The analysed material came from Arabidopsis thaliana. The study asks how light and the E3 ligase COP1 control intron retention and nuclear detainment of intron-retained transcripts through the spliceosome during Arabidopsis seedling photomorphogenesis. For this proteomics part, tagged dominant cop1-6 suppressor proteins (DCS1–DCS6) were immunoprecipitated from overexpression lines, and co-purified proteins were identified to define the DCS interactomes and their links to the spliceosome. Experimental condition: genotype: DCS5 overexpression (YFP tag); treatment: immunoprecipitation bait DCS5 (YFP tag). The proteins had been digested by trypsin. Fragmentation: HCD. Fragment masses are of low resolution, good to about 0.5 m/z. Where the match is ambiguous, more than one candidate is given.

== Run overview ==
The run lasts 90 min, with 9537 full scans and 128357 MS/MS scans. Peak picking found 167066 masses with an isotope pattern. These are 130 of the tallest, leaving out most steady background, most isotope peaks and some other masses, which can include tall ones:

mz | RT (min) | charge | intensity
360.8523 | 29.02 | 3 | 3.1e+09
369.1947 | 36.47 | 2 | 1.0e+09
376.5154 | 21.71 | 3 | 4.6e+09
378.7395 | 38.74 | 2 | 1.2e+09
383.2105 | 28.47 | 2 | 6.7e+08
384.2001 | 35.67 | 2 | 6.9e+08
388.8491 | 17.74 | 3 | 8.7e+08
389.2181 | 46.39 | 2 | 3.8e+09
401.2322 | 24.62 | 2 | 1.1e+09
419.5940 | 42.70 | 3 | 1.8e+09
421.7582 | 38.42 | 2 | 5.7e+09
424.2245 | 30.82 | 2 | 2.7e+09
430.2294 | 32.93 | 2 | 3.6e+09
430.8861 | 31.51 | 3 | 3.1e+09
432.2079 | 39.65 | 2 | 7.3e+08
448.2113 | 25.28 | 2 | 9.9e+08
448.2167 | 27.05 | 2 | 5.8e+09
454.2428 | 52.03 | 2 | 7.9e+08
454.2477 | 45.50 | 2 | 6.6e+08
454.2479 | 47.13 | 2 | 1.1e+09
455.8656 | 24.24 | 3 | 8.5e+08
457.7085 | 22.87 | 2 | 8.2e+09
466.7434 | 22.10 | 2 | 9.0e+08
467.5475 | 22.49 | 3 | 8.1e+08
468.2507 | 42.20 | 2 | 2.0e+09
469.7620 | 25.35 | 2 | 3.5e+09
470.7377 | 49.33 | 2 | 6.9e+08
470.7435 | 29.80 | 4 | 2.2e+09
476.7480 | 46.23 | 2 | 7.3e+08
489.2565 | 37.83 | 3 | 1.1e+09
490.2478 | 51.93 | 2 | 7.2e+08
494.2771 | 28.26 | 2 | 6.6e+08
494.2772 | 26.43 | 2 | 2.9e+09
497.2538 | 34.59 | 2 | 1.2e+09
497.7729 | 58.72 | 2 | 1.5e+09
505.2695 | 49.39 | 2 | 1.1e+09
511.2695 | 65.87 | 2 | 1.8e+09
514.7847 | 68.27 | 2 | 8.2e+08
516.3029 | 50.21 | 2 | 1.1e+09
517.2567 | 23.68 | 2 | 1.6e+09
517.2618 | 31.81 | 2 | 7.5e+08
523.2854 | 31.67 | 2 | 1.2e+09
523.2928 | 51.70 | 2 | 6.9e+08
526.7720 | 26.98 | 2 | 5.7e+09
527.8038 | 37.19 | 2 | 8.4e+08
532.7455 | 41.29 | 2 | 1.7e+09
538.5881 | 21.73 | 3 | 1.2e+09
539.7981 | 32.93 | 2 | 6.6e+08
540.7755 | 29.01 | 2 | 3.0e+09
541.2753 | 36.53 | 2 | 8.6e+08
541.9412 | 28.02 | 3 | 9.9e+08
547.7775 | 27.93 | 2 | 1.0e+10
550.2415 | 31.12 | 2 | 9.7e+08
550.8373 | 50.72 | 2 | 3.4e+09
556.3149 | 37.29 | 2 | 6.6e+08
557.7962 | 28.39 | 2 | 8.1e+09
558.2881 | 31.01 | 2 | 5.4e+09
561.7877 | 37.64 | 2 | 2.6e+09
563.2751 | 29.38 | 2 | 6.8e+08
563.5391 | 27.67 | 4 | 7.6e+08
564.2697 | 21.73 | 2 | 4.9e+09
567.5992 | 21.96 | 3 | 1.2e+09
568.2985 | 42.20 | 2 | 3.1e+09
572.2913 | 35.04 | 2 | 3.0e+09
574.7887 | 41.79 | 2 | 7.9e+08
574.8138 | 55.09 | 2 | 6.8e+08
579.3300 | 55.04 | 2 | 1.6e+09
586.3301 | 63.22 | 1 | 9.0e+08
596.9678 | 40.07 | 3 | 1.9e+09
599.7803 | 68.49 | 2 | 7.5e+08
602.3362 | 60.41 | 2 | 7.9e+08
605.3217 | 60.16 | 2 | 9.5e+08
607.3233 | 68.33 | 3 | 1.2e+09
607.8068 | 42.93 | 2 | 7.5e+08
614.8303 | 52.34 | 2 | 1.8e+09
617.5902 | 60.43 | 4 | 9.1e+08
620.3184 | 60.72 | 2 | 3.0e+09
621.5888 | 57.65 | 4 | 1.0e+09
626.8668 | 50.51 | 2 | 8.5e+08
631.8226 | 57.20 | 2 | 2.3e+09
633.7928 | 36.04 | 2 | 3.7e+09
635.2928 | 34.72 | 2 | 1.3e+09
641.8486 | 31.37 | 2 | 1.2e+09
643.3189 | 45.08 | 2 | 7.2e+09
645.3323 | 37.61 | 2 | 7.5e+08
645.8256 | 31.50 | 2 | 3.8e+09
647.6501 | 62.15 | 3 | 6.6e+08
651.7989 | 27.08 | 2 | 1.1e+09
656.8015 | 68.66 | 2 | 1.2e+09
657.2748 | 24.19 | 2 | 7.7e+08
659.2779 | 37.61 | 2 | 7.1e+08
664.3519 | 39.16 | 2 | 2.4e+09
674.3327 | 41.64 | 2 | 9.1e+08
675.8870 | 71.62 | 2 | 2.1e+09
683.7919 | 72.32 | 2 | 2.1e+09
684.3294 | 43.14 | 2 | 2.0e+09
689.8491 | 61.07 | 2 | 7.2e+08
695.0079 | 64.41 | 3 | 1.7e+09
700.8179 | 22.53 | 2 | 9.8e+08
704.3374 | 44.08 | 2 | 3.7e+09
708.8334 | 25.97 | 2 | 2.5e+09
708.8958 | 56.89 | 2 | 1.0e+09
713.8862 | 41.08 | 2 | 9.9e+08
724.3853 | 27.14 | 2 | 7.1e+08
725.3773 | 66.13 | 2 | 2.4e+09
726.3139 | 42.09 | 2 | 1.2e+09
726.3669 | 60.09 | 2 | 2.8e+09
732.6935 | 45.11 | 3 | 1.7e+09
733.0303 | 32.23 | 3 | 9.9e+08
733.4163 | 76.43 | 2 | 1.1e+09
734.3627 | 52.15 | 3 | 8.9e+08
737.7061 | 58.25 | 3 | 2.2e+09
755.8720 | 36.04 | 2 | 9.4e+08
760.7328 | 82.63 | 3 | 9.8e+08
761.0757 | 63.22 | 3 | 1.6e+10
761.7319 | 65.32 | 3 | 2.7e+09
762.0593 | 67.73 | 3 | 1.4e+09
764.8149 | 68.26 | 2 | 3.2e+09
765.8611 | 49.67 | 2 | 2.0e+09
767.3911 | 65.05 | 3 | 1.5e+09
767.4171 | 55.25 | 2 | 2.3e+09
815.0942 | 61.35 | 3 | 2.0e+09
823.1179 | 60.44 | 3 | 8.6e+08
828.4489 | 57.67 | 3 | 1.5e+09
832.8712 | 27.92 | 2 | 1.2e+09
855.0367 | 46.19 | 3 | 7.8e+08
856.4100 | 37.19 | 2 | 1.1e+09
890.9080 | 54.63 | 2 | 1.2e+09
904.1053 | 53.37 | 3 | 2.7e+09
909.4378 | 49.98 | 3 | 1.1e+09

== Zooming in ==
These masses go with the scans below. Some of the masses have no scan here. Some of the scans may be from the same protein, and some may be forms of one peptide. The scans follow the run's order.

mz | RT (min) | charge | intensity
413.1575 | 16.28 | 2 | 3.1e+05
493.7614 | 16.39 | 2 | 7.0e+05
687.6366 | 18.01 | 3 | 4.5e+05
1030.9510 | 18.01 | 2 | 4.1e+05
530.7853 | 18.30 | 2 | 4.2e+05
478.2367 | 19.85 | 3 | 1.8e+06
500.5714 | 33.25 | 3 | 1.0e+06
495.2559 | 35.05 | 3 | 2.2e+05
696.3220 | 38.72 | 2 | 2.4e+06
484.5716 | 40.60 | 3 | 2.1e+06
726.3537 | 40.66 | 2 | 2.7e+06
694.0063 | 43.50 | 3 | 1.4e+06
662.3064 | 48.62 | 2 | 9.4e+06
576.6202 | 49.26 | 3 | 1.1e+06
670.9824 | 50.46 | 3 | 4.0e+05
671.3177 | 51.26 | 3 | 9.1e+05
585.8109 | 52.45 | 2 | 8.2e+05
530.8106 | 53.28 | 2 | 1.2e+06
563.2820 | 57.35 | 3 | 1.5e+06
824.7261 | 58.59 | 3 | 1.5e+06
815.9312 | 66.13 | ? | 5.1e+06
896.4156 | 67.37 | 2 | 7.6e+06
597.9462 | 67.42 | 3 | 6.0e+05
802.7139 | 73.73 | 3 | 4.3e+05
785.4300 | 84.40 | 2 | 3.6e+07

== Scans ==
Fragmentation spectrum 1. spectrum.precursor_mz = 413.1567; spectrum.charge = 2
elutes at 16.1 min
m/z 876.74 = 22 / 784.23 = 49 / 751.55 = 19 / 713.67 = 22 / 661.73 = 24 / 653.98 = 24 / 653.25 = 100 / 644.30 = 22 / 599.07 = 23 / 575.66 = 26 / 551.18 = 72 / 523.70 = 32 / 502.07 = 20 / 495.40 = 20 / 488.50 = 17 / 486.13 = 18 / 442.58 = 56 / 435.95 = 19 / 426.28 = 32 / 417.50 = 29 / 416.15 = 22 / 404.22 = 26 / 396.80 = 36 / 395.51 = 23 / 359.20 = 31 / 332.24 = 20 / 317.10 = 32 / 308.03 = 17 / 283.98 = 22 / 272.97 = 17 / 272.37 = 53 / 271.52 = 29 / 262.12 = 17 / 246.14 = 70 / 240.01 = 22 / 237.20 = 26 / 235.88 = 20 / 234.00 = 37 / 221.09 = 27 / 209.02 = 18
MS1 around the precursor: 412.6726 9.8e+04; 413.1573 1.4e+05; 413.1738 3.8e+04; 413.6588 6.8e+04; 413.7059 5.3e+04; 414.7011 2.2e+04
What each peak is: no assignments
Peptide: unknown

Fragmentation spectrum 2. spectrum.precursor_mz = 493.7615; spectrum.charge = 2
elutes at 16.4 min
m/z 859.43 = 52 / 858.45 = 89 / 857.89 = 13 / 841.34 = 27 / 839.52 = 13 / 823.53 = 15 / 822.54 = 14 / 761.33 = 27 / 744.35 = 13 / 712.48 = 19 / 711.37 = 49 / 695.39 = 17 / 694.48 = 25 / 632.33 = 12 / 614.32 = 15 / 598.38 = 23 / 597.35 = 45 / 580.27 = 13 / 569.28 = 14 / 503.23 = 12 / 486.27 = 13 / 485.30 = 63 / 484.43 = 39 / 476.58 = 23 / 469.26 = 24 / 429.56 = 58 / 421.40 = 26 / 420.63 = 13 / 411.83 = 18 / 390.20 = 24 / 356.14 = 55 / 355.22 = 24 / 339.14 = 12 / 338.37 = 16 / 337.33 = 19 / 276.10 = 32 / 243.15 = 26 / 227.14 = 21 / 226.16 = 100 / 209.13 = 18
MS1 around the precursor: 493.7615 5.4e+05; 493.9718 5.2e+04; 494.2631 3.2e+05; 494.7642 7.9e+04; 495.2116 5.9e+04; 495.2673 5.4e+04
What each peak is: 276.10 y_2, 390.20 y_3, 503.23 y_4, 632.33 y_5, 761.33 y_6, 858.45 y_7, 429.56 y_7^2, 226.16 b_2, 355.22 b_3, 597.35 b_5, 711.37 b_6, 356.14 b_6^2, 839.52 b_7, 614.32 y_5-H2O, 744.35 y_6-NH3, 209.13 b_2-NH3, 580.27 b_5-NH3, 822.54 b_7-NH3, 598.38 b_5 isotope, 712.48 b_6 isotope, 859.43 y_7 isotope
Peptide: KPEEINKE [99%]

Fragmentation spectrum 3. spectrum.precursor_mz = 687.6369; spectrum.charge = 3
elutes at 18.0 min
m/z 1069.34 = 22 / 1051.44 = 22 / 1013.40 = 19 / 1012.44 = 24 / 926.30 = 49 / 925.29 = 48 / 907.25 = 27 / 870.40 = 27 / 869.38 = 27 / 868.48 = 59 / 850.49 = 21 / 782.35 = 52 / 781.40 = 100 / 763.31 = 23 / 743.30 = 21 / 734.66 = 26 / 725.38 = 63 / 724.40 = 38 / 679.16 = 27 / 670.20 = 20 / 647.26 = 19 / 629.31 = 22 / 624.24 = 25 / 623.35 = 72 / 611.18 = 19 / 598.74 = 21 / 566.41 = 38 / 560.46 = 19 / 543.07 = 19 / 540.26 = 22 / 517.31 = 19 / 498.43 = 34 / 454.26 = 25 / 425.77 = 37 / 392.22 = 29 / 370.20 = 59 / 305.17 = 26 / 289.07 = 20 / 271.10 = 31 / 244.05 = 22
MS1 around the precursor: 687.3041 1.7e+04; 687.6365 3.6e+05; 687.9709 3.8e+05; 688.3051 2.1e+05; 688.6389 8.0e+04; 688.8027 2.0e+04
What each peak is: 305.17 y_3, 392.22 y_4, 566.41 y_6, 623.35 y_7, 724.40 y_8, 781.40 y_9, 868.48 y_10, 925.29 y_11, 1012.44 y_12, 679.16 y_17^2, 289.07 b_4, 647.26 b_8, 763.31 y_9-H2O, 850.49 y_10-H2O, 1051.44 y_13-H2O, 271.10 b_4-H2O, 370.20 b_5-H2O, 629.31 b_8-H2O, 598.74 y_15-NH3^2 or y_15-H2O^2, 743.30 y_19^2 or b_10-H2O, 624.24 y_7 isotope, 782.35 y_9 isotope, 869.38 y_10 isotope, 1013.40 y_12 isotope
Peptide: GSGSVSTAGGSGSGSGSGTGSSSTGK [99%]

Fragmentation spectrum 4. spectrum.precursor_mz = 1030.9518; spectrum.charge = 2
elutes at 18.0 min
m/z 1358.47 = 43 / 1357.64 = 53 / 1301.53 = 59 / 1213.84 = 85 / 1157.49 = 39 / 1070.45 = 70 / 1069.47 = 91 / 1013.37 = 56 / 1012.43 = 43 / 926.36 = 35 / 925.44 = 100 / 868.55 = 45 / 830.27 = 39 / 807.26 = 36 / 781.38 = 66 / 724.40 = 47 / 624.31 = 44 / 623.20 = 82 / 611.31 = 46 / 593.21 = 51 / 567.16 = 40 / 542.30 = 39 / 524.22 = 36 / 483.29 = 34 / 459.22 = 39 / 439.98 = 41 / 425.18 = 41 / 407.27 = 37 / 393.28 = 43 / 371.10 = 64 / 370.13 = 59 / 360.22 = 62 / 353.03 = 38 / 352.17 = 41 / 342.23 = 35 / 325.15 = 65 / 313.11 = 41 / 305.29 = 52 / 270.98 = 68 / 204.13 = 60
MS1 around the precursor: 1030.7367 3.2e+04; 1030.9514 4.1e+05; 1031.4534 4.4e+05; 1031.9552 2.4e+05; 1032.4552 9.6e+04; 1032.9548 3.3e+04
Same neutral mass as scan 3, at another charge and at about the same time. The peaks in common include scan 3's y_3, y_7, y_8, y_9, y_10, y_11 and y_12.
What each peak is: 204.13 y_2, 305.29 y_3, 623.20 y_7, 724.40 y_8, 781.38 y_9, 868.55 y_10, 925.44 y_11, 1012.43 y_12, 1069.47 y_13, 1357.64 y_17, 370.13 b_5-H2O, 360.22 a_5, 624.31 y_7 isotope, 926.36 y_11 isotope, 1070.45 y_13 isotope, 1358.47 y_17 isotope
Peptide: GSGSVSTAGGSGSGSGSGTGSSSTGK [90%]

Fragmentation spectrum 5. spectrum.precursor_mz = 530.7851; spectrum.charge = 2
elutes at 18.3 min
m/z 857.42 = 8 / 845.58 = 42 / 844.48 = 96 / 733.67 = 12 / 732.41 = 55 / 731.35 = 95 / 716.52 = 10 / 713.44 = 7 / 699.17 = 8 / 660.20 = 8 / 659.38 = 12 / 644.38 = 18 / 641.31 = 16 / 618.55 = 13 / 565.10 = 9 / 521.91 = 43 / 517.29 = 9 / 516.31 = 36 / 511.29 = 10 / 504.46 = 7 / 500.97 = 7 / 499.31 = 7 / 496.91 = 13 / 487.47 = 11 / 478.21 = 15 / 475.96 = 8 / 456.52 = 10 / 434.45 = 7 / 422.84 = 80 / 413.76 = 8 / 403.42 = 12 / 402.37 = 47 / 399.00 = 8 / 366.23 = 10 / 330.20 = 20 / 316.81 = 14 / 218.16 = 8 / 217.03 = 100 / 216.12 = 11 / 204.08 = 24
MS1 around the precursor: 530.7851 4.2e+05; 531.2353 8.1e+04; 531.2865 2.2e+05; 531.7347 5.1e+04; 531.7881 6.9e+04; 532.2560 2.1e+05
What each peak is: 204.08 y_2, 402.37 y_4, 516.31 y_5, 644.38 y_6, 731.35 y_7, 366.23 y_7^2, 844.48 y_8, 422.84 y_8^2, 487.47 y_9^2, 217.03 b_2, 330.20 b_3, 659.38 b_6, 857.42 b_8, 499.31 y_5-NH3, 713.44 y_7-H2O, 413.76 y_8-H2O^2, 641.31 b_6-H2O, 521.91 p-H2O^2, 403.42 y_4 isotope, 517.29 y_5 isotope, 732.41 y_7 isotope, 845.58 y_8 isotope
Peptide: SELSKNPTGK [99%]

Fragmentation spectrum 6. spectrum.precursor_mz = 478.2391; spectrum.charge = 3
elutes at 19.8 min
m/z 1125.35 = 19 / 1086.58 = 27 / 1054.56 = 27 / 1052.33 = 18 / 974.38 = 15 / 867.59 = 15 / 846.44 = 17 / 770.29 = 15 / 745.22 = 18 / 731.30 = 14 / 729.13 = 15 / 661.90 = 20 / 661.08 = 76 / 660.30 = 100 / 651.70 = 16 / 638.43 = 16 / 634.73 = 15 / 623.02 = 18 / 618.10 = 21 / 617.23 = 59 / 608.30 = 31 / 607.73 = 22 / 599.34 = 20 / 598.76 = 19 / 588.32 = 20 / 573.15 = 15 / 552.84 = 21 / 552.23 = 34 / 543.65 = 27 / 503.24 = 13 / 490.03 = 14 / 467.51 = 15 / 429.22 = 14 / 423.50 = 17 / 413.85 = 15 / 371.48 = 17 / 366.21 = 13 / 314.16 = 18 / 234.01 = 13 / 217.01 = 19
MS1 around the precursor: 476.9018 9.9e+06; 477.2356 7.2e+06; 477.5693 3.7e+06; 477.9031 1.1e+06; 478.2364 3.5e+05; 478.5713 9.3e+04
What each peak is: 234.01 y_2, 731.30 y_6, 366.21 y_6^2, 846.44 y_7, 974.38 y_8, 552.23 y_9^2, 617.23 y_10^2, 660.30 y_11^2
Peptide: LSEEQDRVQNSK [99%]

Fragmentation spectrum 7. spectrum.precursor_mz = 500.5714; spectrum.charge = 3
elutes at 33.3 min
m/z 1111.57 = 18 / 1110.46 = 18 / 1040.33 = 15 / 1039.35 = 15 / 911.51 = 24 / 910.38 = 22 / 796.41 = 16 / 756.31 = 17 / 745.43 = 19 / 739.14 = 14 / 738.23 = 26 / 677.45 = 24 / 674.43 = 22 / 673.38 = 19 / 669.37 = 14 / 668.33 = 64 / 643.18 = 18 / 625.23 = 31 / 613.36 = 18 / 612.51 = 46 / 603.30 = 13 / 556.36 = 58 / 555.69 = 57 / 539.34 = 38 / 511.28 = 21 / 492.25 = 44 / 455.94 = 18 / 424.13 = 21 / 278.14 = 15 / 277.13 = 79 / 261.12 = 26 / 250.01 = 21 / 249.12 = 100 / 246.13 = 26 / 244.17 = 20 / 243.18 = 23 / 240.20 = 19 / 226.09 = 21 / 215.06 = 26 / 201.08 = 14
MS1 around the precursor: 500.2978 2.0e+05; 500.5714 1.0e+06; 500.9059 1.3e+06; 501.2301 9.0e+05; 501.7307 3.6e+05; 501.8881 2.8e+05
What each peak is: 261.12 y_2, 424.13 y_3, 668.33 y_5, 796.41 y_6, 910.38 y_7, 455.94 y_7^2, 1039.35 y_8, 1110.46 y_9, 555.69 y_9^2, 612.51 y_10^2, 277.13 b_2, 677.45 b_11^2, 243.18 y_2-H2O, 511.28 y_8-H2O^2, 603.30 y_10-H2O^2, 249.12 a_2, 669.37 y_5 isotope
Peptide: FEIAENKEDYNK [99%]

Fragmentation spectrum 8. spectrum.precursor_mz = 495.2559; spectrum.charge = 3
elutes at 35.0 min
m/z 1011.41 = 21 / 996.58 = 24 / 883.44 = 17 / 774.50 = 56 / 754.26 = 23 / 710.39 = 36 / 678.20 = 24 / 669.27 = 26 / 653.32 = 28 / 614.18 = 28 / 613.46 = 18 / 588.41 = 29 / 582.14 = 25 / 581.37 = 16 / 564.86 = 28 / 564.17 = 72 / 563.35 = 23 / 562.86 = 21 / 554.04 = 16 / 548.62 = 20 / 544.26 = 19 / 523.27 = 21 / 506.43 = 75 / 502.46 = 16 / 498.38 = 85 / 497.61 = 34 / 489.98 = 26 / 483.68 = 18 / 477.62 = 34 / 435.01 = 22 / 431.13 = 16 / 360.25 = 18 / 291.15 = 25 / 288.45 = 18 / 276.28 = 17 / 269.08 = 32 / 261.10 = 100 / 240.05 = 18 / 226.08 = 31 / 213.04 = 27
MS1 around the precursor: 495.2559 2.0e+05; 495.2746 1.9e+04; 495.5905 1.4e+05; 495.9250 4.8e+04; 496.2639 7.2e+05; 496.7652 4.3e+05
What each peak is: 261.10 y_2, 360.25 y_3, 588.41 y_5, 774.50 y_6, 564.17 y_9^2, 614.18 y_10^2, 678.20 y_11^2, 581.37 b_5, 291.15 b_5^2, 710.39 b_6, 1011.41 b_8, 506.43 b_8^2, 562.86 b_9^2, 554.04 b_9-H2O^2, 669.27 b_11^2 or y_11-H2O^2
Peptide: KEVSHEWDLVNK [99%]

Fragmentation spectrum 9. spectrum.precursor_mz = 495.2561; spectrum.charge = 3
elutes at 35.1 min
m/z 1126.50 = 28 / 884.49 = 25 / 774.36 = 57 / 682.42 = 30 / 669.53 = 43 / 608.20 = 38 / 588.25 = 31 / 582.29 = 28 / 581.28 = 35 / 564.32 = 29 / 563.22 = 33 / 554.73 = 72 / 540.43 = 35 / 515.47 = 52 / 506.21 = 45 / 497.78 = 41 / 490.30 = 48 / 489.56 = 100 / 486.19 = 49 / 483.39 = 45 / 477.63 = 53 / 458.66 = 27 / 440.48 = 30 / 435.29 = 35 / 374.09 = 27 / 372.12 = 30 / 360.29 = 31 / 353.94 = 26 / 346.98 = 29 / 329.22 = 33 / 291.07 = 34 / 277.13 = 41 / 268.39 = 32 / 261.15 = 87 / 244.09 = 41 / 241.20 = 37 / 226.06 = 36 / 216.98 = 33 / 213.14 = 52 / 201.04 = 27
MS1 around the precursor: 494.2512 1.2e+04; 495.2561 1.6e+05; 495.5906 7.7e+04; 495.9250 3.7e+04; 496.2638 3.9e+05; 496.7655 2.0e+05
Same precursor as scan 8 and at about the same time. Shared peaks include that scan's b_5, b_5^2, b_8^2, y_2, y_3, y_5 and y_6.
What each peak is: 261.15 y_2, 360.29 y_3, 588.25 y_5, 774.36 y_6, 581.28 b_5, 291.07 b_5^2, 506.21 b_8^2, 669.53 b_11^2, 329.22 a_3, 563.22 b_9^2 or b_5-H2O, 489.56 p-H2O^3
Peptide: KEVSHEWDLVNK [99%]

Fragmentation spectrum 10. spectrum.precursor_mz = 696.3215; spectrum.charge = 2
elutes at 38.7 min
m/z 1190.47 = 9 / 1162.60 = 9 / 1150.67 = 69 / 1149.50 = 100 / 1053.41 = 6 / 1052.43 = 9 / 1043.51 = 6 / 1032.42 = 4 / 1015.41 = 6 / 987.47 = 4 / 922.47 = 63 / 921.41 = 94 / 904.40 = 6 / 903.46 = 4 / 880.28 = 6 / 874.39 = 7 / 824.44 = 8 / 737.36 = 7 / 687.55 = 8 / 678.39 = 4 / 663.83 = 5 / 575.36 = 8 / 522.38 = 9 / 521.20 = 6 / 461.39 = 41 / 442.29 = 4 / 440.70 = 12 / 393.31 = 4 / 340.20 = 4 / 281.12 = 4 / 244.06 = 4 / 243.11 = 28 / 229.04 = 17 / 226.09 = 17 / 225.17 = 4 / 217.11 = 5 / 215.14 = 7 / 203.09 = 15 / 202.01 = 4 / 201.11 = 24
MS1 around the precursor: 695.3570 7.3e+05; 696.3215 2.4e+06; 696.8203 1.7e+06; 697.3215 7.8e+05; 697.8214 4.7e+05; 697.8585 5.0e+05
What each peak is: 393.31 y_3, 521.20 y_4, 737.36 y_6, 824.44 y_7, 921.41 y_8, 461.39 y_8^2, 1052.43 y_9, 1149.50 y_10, 575.36 y_10^2, 243.11 b_3, 340.20 b_4, 903.46 y_8-H2O, 904.40 y_8-NH3, 225.17 b_3-H2O, 226.09 b_3-NH3, 215.14 a_3, 687.55 p-H2O^2, 922.47 y_8 isotope, 1150.67 y_10 isotope
Peptide: NGAPMPSSEQAFR [99%]

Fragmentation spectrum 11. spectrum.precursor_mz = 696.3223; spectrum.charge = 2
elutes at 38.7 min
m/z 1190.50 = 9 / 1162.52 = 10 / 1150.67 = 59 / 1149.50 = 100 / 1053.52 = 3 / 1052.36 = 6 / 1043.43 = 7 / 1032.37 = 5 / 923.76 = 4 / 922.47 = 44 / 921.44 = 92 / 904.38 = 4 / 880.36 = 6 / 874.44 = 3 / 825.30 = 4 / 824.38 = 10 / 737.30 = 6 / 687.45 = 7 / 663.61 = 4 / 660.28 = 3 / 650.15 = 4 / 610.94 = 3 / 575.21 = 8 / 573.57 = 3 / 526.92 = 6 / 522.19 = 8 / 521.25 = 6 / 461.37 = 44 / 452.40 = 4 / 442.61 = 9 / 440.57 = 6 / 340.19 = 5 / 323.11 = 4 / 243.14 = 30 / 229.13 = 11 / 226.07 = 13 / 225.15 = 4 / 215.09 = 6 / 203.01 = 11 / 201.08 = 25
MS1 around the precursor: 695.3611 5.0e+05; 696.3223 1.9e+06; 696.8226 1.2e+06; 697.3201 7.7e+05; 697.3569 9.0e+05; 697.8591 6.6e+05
The same precursor as scan 10 and at about the same time. Recurring here: scan 10's b_4, y_4, y_6, y_7, y_8, y_8^2, y_10 and y_10^2.
What each peak is: 521.25 y_4, 650.15 y_5, 737.30 y_6, 824.38 y_7, 921.44 y_8, 461.37 y_8^2, 526.92 y_9^2, 1149.50 y_10, 575.21 y_10^2, 610.94 y_11^2, 243.14 b_3, 340.19 b_4, 904.38 y_8-NH3, 225.15 b_3-H2O, 226.07 b_3-NH3, 323.11 b_4-NH3, 215.09 a_3, 687.45 p-H2O^2, 825.30 y_7 isotope, 922.47 y_8 isotope, 1150.67 y_10 isotope
Peptide: NGAPMPSSEQAFR [99%]

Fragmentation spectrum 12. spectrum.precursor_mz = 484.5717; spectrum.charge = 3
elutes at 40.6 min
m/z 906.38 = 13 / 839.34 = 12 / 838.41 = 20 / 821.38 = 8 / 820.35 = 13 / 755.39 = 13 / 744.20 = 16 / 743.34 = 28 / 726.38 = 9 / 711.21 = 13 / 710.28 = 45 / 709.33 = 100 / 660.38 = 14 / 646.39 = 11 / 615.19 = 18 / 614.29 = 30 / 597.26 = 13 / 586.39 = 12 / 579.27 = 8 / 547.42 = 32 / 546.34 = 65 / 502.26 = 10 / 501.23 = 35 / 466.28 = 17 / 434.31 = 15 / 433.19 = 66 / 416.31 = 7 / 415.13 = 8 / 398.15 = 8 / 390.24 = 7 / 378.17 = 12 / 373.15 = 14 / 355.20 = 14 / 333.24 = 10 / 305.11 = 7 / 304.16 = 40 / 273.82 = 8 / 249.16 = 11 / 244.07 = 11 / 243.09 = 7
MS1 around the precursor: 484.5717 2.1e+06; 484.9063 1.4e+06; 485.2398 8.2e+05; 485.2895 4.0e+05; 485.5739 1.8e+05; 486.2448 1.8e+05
What each peak is: 304.16 y_2, 433.19 y_3, 546.34 y_4, 273.82 y_4^2, 709.33 y_5, 838.41 y_6, 373.15 b_3, 501.23 b_4, 614.29 b_5, 743.34 b_6, 906.38 b_7, 415.13 y_3-H2O, 820.35 y_6-H2O, 355.20 y_5^2 or b_3-H2O, 434.31 y_3 isotope, 502.26 b_4 isotope, 547.42 y_4 isotope, 710.28 y_5 isotope, 744.20 b_6 isotope, 821.38 y_6-H2O isotope, 839.34 y_6 isotope
Peptide: KEDQLEYLEER [99%]

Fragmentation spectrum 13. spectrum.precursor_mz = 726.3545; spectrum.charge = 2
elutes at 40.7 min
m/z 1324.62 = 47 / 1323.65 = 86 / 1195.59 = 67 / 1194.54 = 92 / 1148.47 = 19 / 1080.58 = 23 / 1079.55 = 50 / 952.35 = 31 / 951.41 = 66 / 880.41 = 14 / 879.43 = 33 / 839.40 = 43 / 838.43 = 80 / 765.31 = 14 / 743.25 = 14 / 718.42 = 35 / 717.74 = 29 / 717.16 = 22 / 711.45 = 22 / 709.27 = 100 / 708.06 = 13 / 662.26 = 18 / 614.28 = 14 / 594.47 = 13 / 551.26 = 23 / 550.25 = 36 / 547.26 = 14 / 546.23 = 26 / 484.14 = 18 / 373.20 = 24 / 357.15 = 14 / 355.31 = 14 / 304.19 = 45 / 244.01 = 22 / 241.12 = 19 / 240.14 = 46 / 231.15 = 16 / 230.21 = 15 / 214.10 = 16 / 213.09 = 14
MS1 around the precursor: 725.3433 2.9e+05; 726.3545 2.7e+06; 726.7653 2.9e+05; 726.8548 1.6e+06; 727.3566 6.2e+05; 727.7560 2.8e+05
Same neutral mass as scan 12, at another charge and at about the same time. The peaks in common include that scan's b_3, b_5, b_6, y_2, y_4, y_5 and y_6.
What each peak is: 304.19 y_2, 546.23 y_4, 709.27 y_5, 355.31 y_5^2, 838.43 y_6, 951.41 y_7, 1079.55 y_8, 1194.54 y_9, 1323.65 y_10, 662.26 y_10^2, 373.20 b_3, 614.28 b_5, 743.25 b_6, 1148.47 b_9, 240.14 b_2-H2O, 484.14 b_4-NH3, 230.21 a_2, 717.16 p-H2O^2, 839.40 y_6 isotope, 952.35 y_7 isotope, 1080.58 y_8 isotope, 1195.59 y_9 isotope, 1324.62 y_10 isotope
Peptide: KEDQLEYLEER [99%]

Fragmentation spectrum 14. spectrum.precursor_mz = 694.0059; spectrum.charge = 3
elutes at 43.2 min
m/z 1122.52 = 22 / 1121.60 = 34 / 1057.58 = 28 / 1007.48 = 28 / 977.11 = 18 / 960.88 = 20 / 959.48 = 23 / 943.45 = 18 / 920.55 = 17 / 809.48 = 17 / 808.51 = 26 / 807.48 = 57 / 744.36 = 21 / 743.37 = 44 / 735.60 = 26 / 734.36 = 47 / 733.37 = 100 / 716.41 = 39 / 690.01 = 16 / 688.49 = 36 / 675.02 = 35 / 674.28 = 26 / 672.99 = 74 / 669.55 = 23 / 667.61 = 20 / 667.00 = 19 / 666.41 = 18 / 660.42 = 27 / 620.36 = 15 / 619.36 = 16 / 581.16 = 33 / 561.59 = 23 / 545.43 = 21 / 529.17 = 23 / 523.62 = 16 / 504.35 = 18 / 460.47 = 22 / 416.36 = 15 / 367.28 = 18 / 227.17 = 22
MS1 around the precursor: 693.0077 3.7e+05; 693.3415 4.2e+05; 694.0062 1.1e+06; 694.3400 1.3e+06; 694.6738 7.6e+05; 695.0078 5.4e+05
What each peak is: 416.36 y_3, 545.43 y_4, 660.42 y_5, 807.48 y_6, 920.55 y_7, 1007.48 y_8, 504.35 y_8^2, 1121.60 y_9, 561.59 y_9^2, 674.28 y_11^2, 619.36 b_5, 733.37 b_6, 367.28 b_6^2, 959.48 b_8, 581.16 b_10^2, 716.41 b_6-NH3, 734.36 b_6 isotope, 808.51 y_6 isotope, 1122.52 y_9 isotope
Peptide: KTM(+15.99)EINPENSIM(+15.99)DELRK [99%]

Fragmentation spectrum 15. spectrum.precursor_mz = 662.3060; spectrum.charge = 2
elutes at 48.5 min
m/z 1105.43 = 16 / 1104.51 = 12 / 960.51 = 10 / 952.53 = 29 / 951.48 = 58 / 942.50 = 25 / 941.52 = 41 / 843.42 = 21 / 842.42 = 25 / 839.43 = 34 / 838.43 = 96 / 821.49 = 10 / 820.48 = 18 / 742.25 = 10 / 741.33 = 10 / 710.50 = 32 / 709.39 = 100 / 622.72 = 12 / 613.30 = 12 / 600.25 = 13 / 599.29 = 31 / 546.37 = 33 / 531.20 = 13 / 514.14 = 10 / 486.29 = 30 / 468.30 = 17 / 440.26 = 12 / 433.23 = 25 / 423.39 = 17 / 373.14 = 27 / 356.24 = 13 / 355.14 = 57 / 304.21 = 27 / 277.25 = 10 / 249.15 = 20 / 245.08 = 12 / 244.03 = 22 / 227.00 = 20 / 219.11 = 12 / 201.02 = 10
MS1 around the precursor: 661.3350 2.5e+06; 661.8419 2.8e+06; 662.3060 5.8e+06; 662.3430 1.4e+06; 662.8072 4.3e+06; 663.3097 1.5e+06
Compared with scan 12, the neutral mass is about 128.10 Da lighter. Shared peaks include scan 12's y_2, y_3, y_4, y_5 and y_6. Moved by the same mass: scan 12's b_3 to 245.08 (b_2 here), b_4 to 373.14 (b_3 here), b_5 to 486.29 (b_4 here).
What each peak is: 304.21 y_2, 433.23 y_3, 546.37 y_4, 709.39 y_5, 838.43 y_6, 951.48 y_7, 245.08 b_2, 373.14 b_3, 486.29 b_4, 820.48 y_6-H2O, 227.00 b_2-H2O, 468.30 b_4-H2O, 355.14 b_3-H2O or y_5^2, 710.50 y_5 isotope, 821.49 y_6-H2O isotope, 839.43 y_6 isotope, 952.53 y_7 isotope
Peptide: EDQLEYLEER [99%]

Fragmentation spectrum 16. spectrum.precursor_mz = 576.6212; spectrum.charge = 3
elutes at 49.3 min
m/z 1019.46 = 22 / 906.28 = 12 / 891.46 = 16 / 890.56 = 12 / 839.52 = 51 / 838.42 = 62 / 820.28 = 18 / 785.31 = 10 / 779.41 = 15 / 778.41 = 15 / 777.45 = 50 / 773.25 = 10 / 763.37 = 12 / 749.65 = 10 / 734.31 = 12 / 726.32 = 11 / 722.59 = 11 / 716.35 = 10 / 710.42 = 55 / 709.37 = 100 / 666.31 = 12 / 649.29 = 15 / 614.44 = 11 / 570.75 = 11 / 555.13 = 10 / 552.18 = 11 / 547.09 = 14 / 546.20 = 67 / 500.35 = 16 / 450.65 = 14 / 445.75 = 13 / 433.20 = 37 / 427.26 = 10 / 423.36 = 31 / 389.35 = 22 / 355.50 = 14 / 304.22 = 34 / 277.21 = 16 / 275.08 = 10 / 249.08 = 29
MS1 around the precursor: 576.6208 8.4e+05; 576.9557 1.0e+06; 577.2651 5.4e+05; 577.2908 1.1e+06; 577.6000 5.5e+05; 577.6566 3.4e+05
Compared with scan 13, the neutral mass is about 276.15 Da heavier. Recurring here: scan 13's y_2, y_4, y_5, y_5^2 and y_6. Moved by the same mass: that scan's b_3 to 649.29 (b_5 here), b_5 to 890.56 (b_7 here), b_6 to 1019.46 (b_8 here).
What each peak is: 304.22 y_2, 433.20 y_3, 546.20 y_4, 709.37 y_5, 355.50 y_5^2, 838.42 y_6, 726.32 y_11^2, 277.21 b_2, 649.29 b_5, 389.35 b_6^2, 890.56 b_7, 445.75 b_7^2, 1019.46 b_8, 777.45 b_6 or b_12^2, 570.75 p-H2O^3, 547.09 y_4 isotope, 710.42 y_5 isotope
Peptide: YLKEDQLEYLEER [99%]

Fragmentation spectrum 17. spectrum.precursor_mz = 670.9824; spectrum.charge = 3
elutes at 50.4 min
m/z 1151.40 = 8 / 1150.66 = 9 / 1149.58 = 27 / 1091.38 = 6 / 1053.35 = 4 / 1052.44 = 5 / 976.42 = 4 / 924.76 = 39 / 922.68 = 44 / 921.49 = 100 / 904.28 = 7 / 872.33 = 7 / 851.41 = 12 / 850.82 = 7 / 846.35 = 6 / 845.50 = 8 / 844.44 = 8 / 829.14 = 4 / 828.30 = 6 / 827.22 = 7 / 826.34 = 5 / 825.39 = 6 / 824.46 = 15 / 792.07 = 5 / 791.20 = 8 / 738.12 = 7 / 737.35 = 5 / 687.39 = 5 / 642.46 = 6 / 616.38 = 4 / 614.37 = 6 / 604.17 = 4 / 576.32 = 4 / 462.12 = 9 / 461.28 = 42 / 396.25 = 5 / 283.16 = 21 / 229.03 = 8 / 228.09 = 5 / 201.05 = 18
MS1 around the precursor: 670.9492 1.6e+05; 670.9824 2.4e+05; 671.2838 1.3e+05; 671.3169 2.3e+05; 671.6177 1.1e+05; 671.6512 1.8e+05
Compared with scan 11, this peptide measures about 619.30 Da heavier. The peaks in common include scan 11's y_6, y_7, y_8, y_8^2 and y_10.
What each peak is: 737.35 y_6, 824.46 y_7, 921.49 y_8, 461.28 y_8^2, 1052.44 y_9, 1149.58 y_10, 228.09 b_2, 229.03 b_4^2, 791.20 b_7, 687.39 y_13-H2O^2, 844.44 b_8-H2O, 792.07 b_7 isotope, 825.39 y_7 isotope, 922.68 y_8 isotope, 1053.35 y_9 isotope, 1150.66 y_10 isotope
Peptide: NLQTYNGAPMPSSEQAFR [90%]

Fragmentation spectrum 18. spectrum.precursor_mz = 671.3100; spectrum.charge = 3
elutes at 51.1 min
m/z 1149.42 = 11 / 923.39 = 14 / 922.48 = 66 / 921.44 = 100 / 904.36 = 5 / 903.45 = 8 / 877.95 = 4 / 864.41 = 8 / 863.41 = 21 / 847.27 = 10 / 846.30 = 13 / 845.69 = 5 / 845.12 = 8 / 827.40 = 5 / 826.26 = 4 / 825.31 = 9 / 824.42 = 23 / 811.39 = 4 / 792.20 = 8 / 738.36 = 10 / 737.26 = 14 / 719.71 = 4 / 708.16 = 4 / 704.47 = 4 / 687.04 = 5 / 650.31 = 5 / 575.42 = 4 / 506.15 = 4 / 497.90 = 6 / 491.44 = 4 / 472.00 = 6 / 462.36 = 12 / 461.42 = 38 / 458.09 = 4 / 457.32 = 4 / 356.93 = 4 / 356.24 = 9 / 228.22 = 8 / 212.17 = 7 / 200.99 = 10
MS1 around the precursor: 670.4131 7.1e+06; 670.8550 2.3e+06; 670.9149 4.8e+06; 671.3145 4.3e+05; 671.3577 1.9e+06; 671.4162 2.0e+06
Compared with scan 17, this peptide measures about 0.98 Da heavier. Recurring here: scan 17's b_2, y_7, y_8, y_8^2 and y_10.
What each peak is: 650.31 y_5, 824.42 y_7, 921.44 y_8, 461.42 y_8^2, 1149.42 y_10, 575.42 y_10^2, 228.22 b_2, 356.24 b_3, 457.32 b_4, 863.41 b_8, 903.45 y_8-H2O, 737.26 y_6 or b_14-H2O^2, 846.30 b_8-NH3 or b_16^2, 825.31 y_7 isotope, 864.41 b_8 isotope, 904.36 y_8-H2O isotope, 922.48 y_8 isotope
Peptide: NLQTYN(+0.98)GAPMPSSEQAFR [90%]

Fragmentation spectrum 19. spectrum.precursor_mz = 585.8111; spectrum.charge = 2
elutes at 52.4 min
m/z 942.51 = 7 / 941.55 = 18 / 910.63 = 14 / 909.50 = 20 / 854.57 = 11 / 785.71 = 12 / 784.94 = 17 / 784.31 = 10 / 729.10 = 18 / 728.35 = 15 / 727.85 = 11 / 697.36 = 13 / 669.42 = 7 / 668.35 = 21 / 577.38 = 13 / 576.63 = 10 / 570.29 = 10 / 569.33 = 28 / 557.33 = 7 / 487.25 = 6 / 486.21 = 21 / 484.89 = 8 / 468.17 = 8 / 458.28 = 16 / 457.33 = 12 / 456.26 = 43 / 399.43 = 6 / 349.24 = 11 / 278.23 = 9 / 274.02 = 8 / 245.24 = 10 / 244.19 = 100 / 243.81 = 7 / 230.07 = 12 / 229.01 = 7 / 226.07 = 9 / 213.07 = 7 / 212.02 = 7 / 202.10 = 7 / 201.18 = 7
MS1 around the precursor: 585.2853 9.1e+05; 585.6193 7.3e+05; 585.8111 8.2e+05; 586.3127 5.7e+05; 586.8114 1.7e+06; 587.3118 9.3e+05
What each peak is: 244.19 y_2, 456.26 y_4, 569.33 y_5, 668.35 y_6, 854.57 y_7, 941.55 y_8, 230.07 b_2, 226.07 y_2-H2O, 212.02 b_2-H2O, 213.07 b_2-NH3, 486.21 b_4-NH3, 697.36 b_6-H2O, 909.50 b_8-H2O, 576.63 p-H2O^2, 457.33 y_4 isotope, 487.25 b_4-NH3 isotope, 570.29 y_5 isotope, 669.42 y_6 isotope, 910.63 b_8-H2O isotope, 942.51 y_8 isotope
Peptide: QTSWVIPDPK [99%]

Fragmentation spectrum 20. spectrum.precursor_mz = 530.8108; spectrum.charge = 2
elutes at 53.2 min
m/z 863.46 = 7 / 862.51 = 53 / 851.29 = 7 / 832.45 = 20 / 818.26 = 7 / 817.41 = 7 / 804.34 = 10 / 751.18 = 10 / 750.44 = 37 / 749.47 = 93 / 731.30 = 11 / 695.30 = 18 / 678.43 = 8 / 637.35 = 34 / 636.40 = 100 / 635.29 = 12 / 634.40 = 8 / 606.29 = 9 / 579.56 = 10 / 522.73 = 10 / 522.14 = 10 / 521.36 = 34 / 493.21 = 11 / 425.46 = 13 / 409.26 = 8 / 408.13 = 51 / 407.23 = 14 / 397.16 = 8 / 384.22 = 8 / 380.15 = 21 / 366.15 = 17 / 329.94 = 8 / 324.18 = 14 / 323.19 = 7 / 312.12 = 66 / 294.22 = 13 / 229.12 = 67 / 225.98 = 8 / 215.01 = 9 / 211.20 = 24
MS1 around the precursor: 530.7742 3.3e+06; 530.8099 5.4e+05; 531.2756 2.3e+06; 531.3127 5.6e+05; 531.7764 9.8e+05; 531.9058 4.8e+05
What each peak is: 229.12 y_2, 366.15 y_3, 579.56 y_6, 636.40 y_7, 749.47 y_8, 862.51 y_9, 312.12 b_3, 425.46 b_4, 695.30 b_8, 832.45 b_9, 211.20 y_2-H2O, 294.22 b_3-H2O, 407.23 b_4-H2O, 678.43 b_8-NH3, 397.16 a_4, 637.35 y_7 isotope, 750.44 y_8 isotope, 863.46 y_9 isotope
Peptide: TPIIGGGVHPL [99%]

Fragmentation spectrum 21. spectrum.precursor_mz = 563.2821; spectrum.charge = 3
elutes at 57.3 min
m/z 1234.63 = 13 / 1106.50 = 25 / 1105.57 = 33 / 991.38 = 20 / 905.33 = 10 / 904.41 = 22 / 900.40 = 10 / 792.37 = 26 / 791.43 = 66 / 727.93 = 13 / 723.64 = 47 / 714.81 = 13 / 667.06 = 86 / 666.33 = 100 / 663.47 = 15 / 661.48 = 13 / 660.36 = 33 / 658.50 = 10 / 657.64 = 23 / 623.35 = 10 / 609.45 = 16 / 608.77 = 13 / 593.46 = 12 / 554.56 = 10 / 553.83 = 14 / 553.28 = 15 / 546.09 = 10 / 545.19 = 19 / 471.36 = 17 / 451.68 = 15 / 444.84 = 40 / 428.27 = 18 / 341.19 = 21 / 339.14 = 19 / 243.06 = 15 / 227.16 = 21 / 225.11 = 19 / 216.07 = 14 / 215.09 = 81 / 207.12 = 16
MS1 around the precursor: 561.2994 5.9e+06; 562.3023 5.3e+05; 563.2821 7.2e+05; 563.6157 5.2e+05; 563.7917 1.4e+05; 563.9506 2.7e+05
What each peak is: 545.19 y_4, 660.36 y_5, 791.43 y_6, 904.41 y_7, 991.38 y_8, 1105.57 y_9, 553.28 y_9^2, 1234.63 y_10, 666.33 y_11^2, 444.84 y_11^3, 723.64 y_12^2, 243.06 b_2, 608.77 y_10-H2O^2, 225.11 b_2-H2O, 339.14 b_3-H2O, 215.09 a_2, 661.48 y_5 isotope, 792.37 y_6 isotope, 905.33 y_7 isotope, 1106.50 y_9 isotope
Peptide: EINPENSIMDELRK [99%]

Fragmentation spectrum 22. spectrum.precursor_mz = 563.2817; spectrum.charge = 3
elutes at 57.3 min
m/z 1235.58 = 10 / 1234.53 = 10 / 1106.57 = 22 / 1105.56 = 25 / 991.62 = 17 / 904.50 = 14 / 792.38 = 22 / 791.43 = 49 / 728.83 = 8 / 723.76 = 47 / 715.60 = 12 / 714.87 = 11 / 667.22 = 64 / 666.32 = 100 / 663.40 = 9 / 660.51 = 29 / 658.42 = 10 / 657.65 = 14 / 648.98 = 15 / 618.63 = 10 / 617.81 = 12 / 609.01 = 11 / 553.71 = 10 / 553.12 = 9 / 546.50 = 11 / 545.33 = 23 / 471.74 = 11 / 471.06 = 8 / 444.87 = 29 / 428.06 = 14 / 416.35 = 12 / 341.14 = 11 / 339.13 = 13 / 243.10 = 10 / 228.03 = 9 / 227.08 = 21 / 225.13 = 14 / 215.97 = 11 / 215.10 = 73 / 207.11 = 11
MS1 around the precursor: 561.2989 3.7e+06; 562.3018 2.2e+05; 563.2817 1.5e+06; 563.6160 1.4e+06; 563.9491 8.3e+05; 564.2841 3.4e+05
The same precursor as scan 21 and at about the same time. Recurring here: that scan's y_7, y_8, y_9, y_9^2, y_10, y_11^2, y_11^3 and y_12^2.
What each peak is: 416.35 y_3, 545.33 y_4, 660.51 y_5, 791.43 y_6, 904.50 y_7, 991.62 y_8, 1105.56 y_9, 553.71 y_9^2, 1234.53 y_10, 617.81 y_10^2, 666.32 y_11^2, 444.87 y_11^3, 723.76 y_12^2, 243.10 b_2, 609.01 y_10-H2O^2, 225.13 b_2-H2O, 339.13 b_3-H2O, 215.10 a_2, 792.38 y_6 isotope
Peptide: EINPENSIMDELRK [99%]

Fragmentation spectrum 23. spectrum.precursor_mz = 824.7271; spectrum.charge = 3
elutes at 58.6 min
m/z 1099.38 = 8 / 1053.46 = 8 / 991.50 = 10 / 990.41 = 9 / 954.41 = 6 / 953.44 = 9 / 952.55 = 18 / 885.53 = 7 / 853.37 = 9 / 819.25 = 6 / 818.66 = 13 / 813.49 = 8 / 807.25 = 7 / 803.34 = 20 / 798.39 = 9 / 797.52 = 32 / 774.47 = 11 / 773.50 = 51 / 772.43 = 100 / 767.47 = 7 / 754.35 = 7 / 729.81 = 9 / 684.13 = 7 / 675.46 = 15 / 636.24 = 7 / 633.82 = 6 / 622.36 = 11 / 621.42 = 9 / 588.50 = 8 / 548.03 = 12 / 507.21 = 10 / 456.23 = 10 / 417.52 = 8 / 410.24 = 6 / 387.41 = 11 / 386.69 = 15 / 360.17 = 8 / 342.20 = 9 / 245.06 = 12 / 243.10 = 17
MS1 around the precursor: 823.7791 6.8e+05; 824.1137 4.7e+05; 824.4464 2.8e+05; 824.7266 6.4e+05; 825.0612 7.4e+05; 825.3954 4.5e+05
What each peak is: 588.50 y_6, 675.46 y_7, 772.43 y_8, 386.69 y_8^2, 885.53 y_9, 243.10 b_3, 754.35 b_7, 853.37 b_8, 952.55 b_9, 729.81 b_13^2, 622.36 b_6-H2O, 773.50 y_8 isotope, 953.44 b_9 isotope
Peptide: NAGYPHNVVFDEDEIPSGVDVAK [90%]

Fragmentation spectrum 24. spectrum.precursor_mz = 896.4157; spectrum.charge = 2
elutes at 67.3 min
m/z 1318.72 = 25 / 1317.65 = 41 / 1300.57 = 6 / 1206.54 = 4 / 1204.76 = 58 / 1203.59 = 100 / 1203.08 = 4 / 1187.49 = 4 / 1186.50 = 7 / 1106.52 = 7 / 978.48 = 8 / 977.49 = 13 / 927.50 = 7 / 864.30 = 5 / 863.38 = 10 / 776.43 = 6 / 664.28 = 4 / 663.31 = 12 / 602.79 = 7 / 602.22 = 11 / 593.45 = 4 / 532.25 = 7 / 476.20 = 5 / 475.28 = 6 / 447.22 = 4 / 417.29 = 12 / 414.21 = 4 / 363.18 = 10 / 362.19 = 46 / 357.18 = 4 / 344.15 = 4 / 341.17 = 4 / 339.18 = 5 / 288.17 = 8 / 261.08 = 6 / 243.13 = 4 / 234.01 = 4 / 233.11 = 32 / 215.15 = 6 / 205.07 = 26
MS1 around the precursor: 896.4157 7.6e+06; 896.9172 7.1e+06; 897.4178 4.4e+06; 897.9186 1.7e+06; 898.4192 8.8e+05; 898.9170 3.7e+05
What each peak is: 288.17 y_2, 417.29 y_3, 532.25 y_4, 663.31 y_5, 776.43 y_6, 863.38 y_7, 977.49 y_8, 1106.52 y_9, 1203.59 y_10, 602.22 y_10^2, 1317.65 y_11, 233.11 b_2, 362.19 b_3, 475.28 b_4, 1186.50 y_10-NH3, 593.45 y_10-H2O^2, 1300.57 y_11-NH3, 215.15 b_2-H2O, 344.15 b_3-H2O, 205.07 a_2, 447.22 a_4, 363.18 b_3 isotope, 664.28 y_5 isotope, 864.30 y_7 isotope, 978.48 y_8 isotope, 1187.49 y_10-NH3 isotope, 1204.76 y_10 isotope, 1318.72 y_11 isotope
Peptide: TMEINPENSIMDELR [99%]

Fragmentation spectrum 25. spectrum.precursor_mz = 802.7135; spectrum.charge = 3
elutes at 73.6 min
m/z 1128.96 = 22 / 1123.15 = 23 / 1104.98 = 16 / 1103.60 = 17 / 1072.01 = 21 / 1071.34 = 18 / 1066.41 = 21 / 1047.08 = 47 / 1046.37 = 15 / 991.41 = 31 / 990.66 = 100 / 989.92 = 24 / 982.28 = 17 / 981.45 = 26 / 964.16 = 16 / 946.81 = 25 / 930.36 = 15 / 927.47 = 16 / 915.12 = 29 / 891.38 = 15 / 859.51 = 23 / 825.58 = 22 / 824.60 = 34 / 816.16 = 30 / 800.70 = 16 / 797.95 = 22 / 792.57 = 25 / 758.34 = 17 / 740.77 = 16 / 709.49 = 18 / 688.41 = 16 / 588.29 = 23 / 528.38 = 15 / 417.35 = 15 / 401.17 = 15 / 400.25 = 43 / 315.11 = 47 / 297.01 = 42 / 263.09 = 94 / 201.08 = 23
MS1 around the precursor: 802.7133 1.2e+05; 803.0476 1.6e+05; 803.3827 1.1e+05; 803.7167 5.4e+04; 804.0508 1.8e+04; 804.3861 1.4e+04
What each peak is: 263.09 y_2, 400.25 y_3, 824.60 y_13^2, 588.29 y_14^3, 946.81 y_15^2, 989.92 y_16^2, 1046.37 y_17^2, 1103.60 y_18^2, 201.08 b_2, 315.11 b_3, 930.36 b_16^2, 297.01 b_3-H2O, 401.17 y_3 isotope
Peptide: VTNLSEDTREPDLM(+15.99)ELFHPF [90%]

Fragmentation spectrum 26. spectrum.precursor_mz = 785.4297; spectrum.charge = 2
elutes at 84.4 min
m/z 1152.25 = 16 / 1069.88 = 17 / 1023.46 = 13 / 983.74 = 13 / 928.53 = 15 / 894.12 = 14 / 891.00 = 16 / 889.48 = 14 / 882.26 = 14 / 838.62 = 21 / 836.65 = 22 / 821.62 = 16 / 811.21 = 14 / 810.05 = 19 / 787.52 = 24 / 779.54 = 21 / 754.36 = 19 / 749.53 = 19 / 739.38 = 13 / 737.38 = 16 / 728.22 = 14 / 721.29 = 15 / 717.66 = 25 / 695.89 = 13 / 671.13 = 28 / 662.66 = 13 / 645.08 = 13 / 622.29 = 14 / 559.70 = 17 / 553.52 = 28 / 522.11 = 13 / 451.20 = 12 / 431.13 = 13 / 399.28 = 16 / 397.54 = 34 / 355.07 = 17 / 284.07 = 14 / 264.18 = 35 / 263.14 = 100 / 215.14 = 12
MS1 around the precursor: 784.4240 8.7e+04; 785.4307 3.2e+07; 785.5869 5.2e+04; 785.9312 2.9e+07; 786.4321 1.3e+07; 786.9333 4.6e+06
What each peak is: no assignments
Peptide: not identified

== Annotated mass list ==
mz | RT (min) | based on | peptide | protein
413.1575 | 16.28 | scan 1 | unknown | -
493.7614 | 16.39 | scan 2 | KPEEINKE | HSP90-2 (or a close relative)
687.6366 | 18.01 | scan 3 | GSGSVSTAGGSGSGSGSGTGSSSTGK | Exocyst subunit Exo70 family protein (A0A7G2FNS0)
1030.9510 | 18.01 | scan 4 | GSGSVSTAGGSGSGSGSGTGSSSTGK | Exocyst subunit Exo70 family protein (A0A7G2FNS0)
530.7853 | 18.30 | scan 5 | SELSKNPTGK | PYRE-F
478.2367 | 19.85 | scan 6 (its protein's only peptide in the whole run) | LSEEQDRVQNSK | srm102 (rests on one peptide)
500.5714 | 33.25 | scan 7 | FEIAENKEDYNK | HSP90-2 (or a close relative)
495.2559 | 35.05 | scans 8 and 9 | KEVSHEWDLVNK | HSP90-2 (or a close relative)
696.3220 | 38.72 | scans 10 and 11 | NGAPMPSSEQAFR | RBP45C
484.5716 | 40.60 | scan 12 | KEDQLEYLEER | HSP90-2
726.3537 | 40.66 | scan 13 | KEDQLEYLEER | HSP90-2
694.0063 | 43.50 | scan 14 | KTM(+15.99)EINPENSIM(+15.99)DELRK | HSP90-2 (or a close relative)
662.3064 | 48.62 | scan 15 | EDQLEYLEER | HSP90-2
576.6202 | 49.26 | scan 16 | YLKEDQLEYLEER | HSP90-2
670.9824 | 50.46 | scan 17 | NLQTYNGAPMPSSEQAFR | RBP45C
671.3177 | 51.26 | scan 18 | NLQTYN(+0.98)GAPMPSSEQAFR | RBP45C
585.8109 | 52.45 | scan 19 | QTSWVIPDPK | Exocyst subunit Exo70 family protein (A0A7G2FNS0)
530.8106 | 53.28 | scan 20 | TPIIGGGVHPL | Exocyst subunit Exo70 family protein (A0A7G2FNS0)
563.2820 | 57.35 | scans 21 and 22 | EINPENSIMDELRK | HSP90-2 (or a close relative)
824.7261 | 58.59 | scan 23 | NAGYPHNVVFDEDEIPSGVDVAK | DRT112
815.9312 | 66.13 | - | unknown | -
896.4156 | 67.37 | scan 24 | TMEINPENSIMDELR | HSP90-2 (or a close relative)
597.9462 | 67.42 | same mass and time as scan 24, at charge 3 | TMEINPENSIMDELR | HSP90-2 (or a close relative)
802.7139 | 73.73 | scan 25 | VTNLSEDTREPDLM(+15.99)ELFHPF | Eukaryotic translation initiation factor 3 subunit G (A0A7G2EKT1)
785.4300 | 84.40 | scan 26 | unknown | -

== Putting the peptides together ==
- Scans 2, 7, 8, 9, 12, 13, 14, 15, 16, 21, 22 and 24: 9 peptides of Heat shock protein 90-2 (HSP90-2, P55737). These scans cover residues 177-189, 252-263, 271-278, 396-407 and 603-619 of its 699 residues. 6 of the peptides could also come from a close relative.
- Scans 3, 4, 19 and 20: 3 peptides of Exocyst subunit Exo70 family protein (AT9943_LOCUS22623, A0A7G2FNS0). These scans cover residues 355-365, 534-543 and 601-626 of its 634 residues.
- Scans 10, 11, 17 and 18: 2 peptides of Polyadenylate-binding protein RBP45C (RBP45C, Q93W34). These scans cover residues 137-154 of its 415 residues.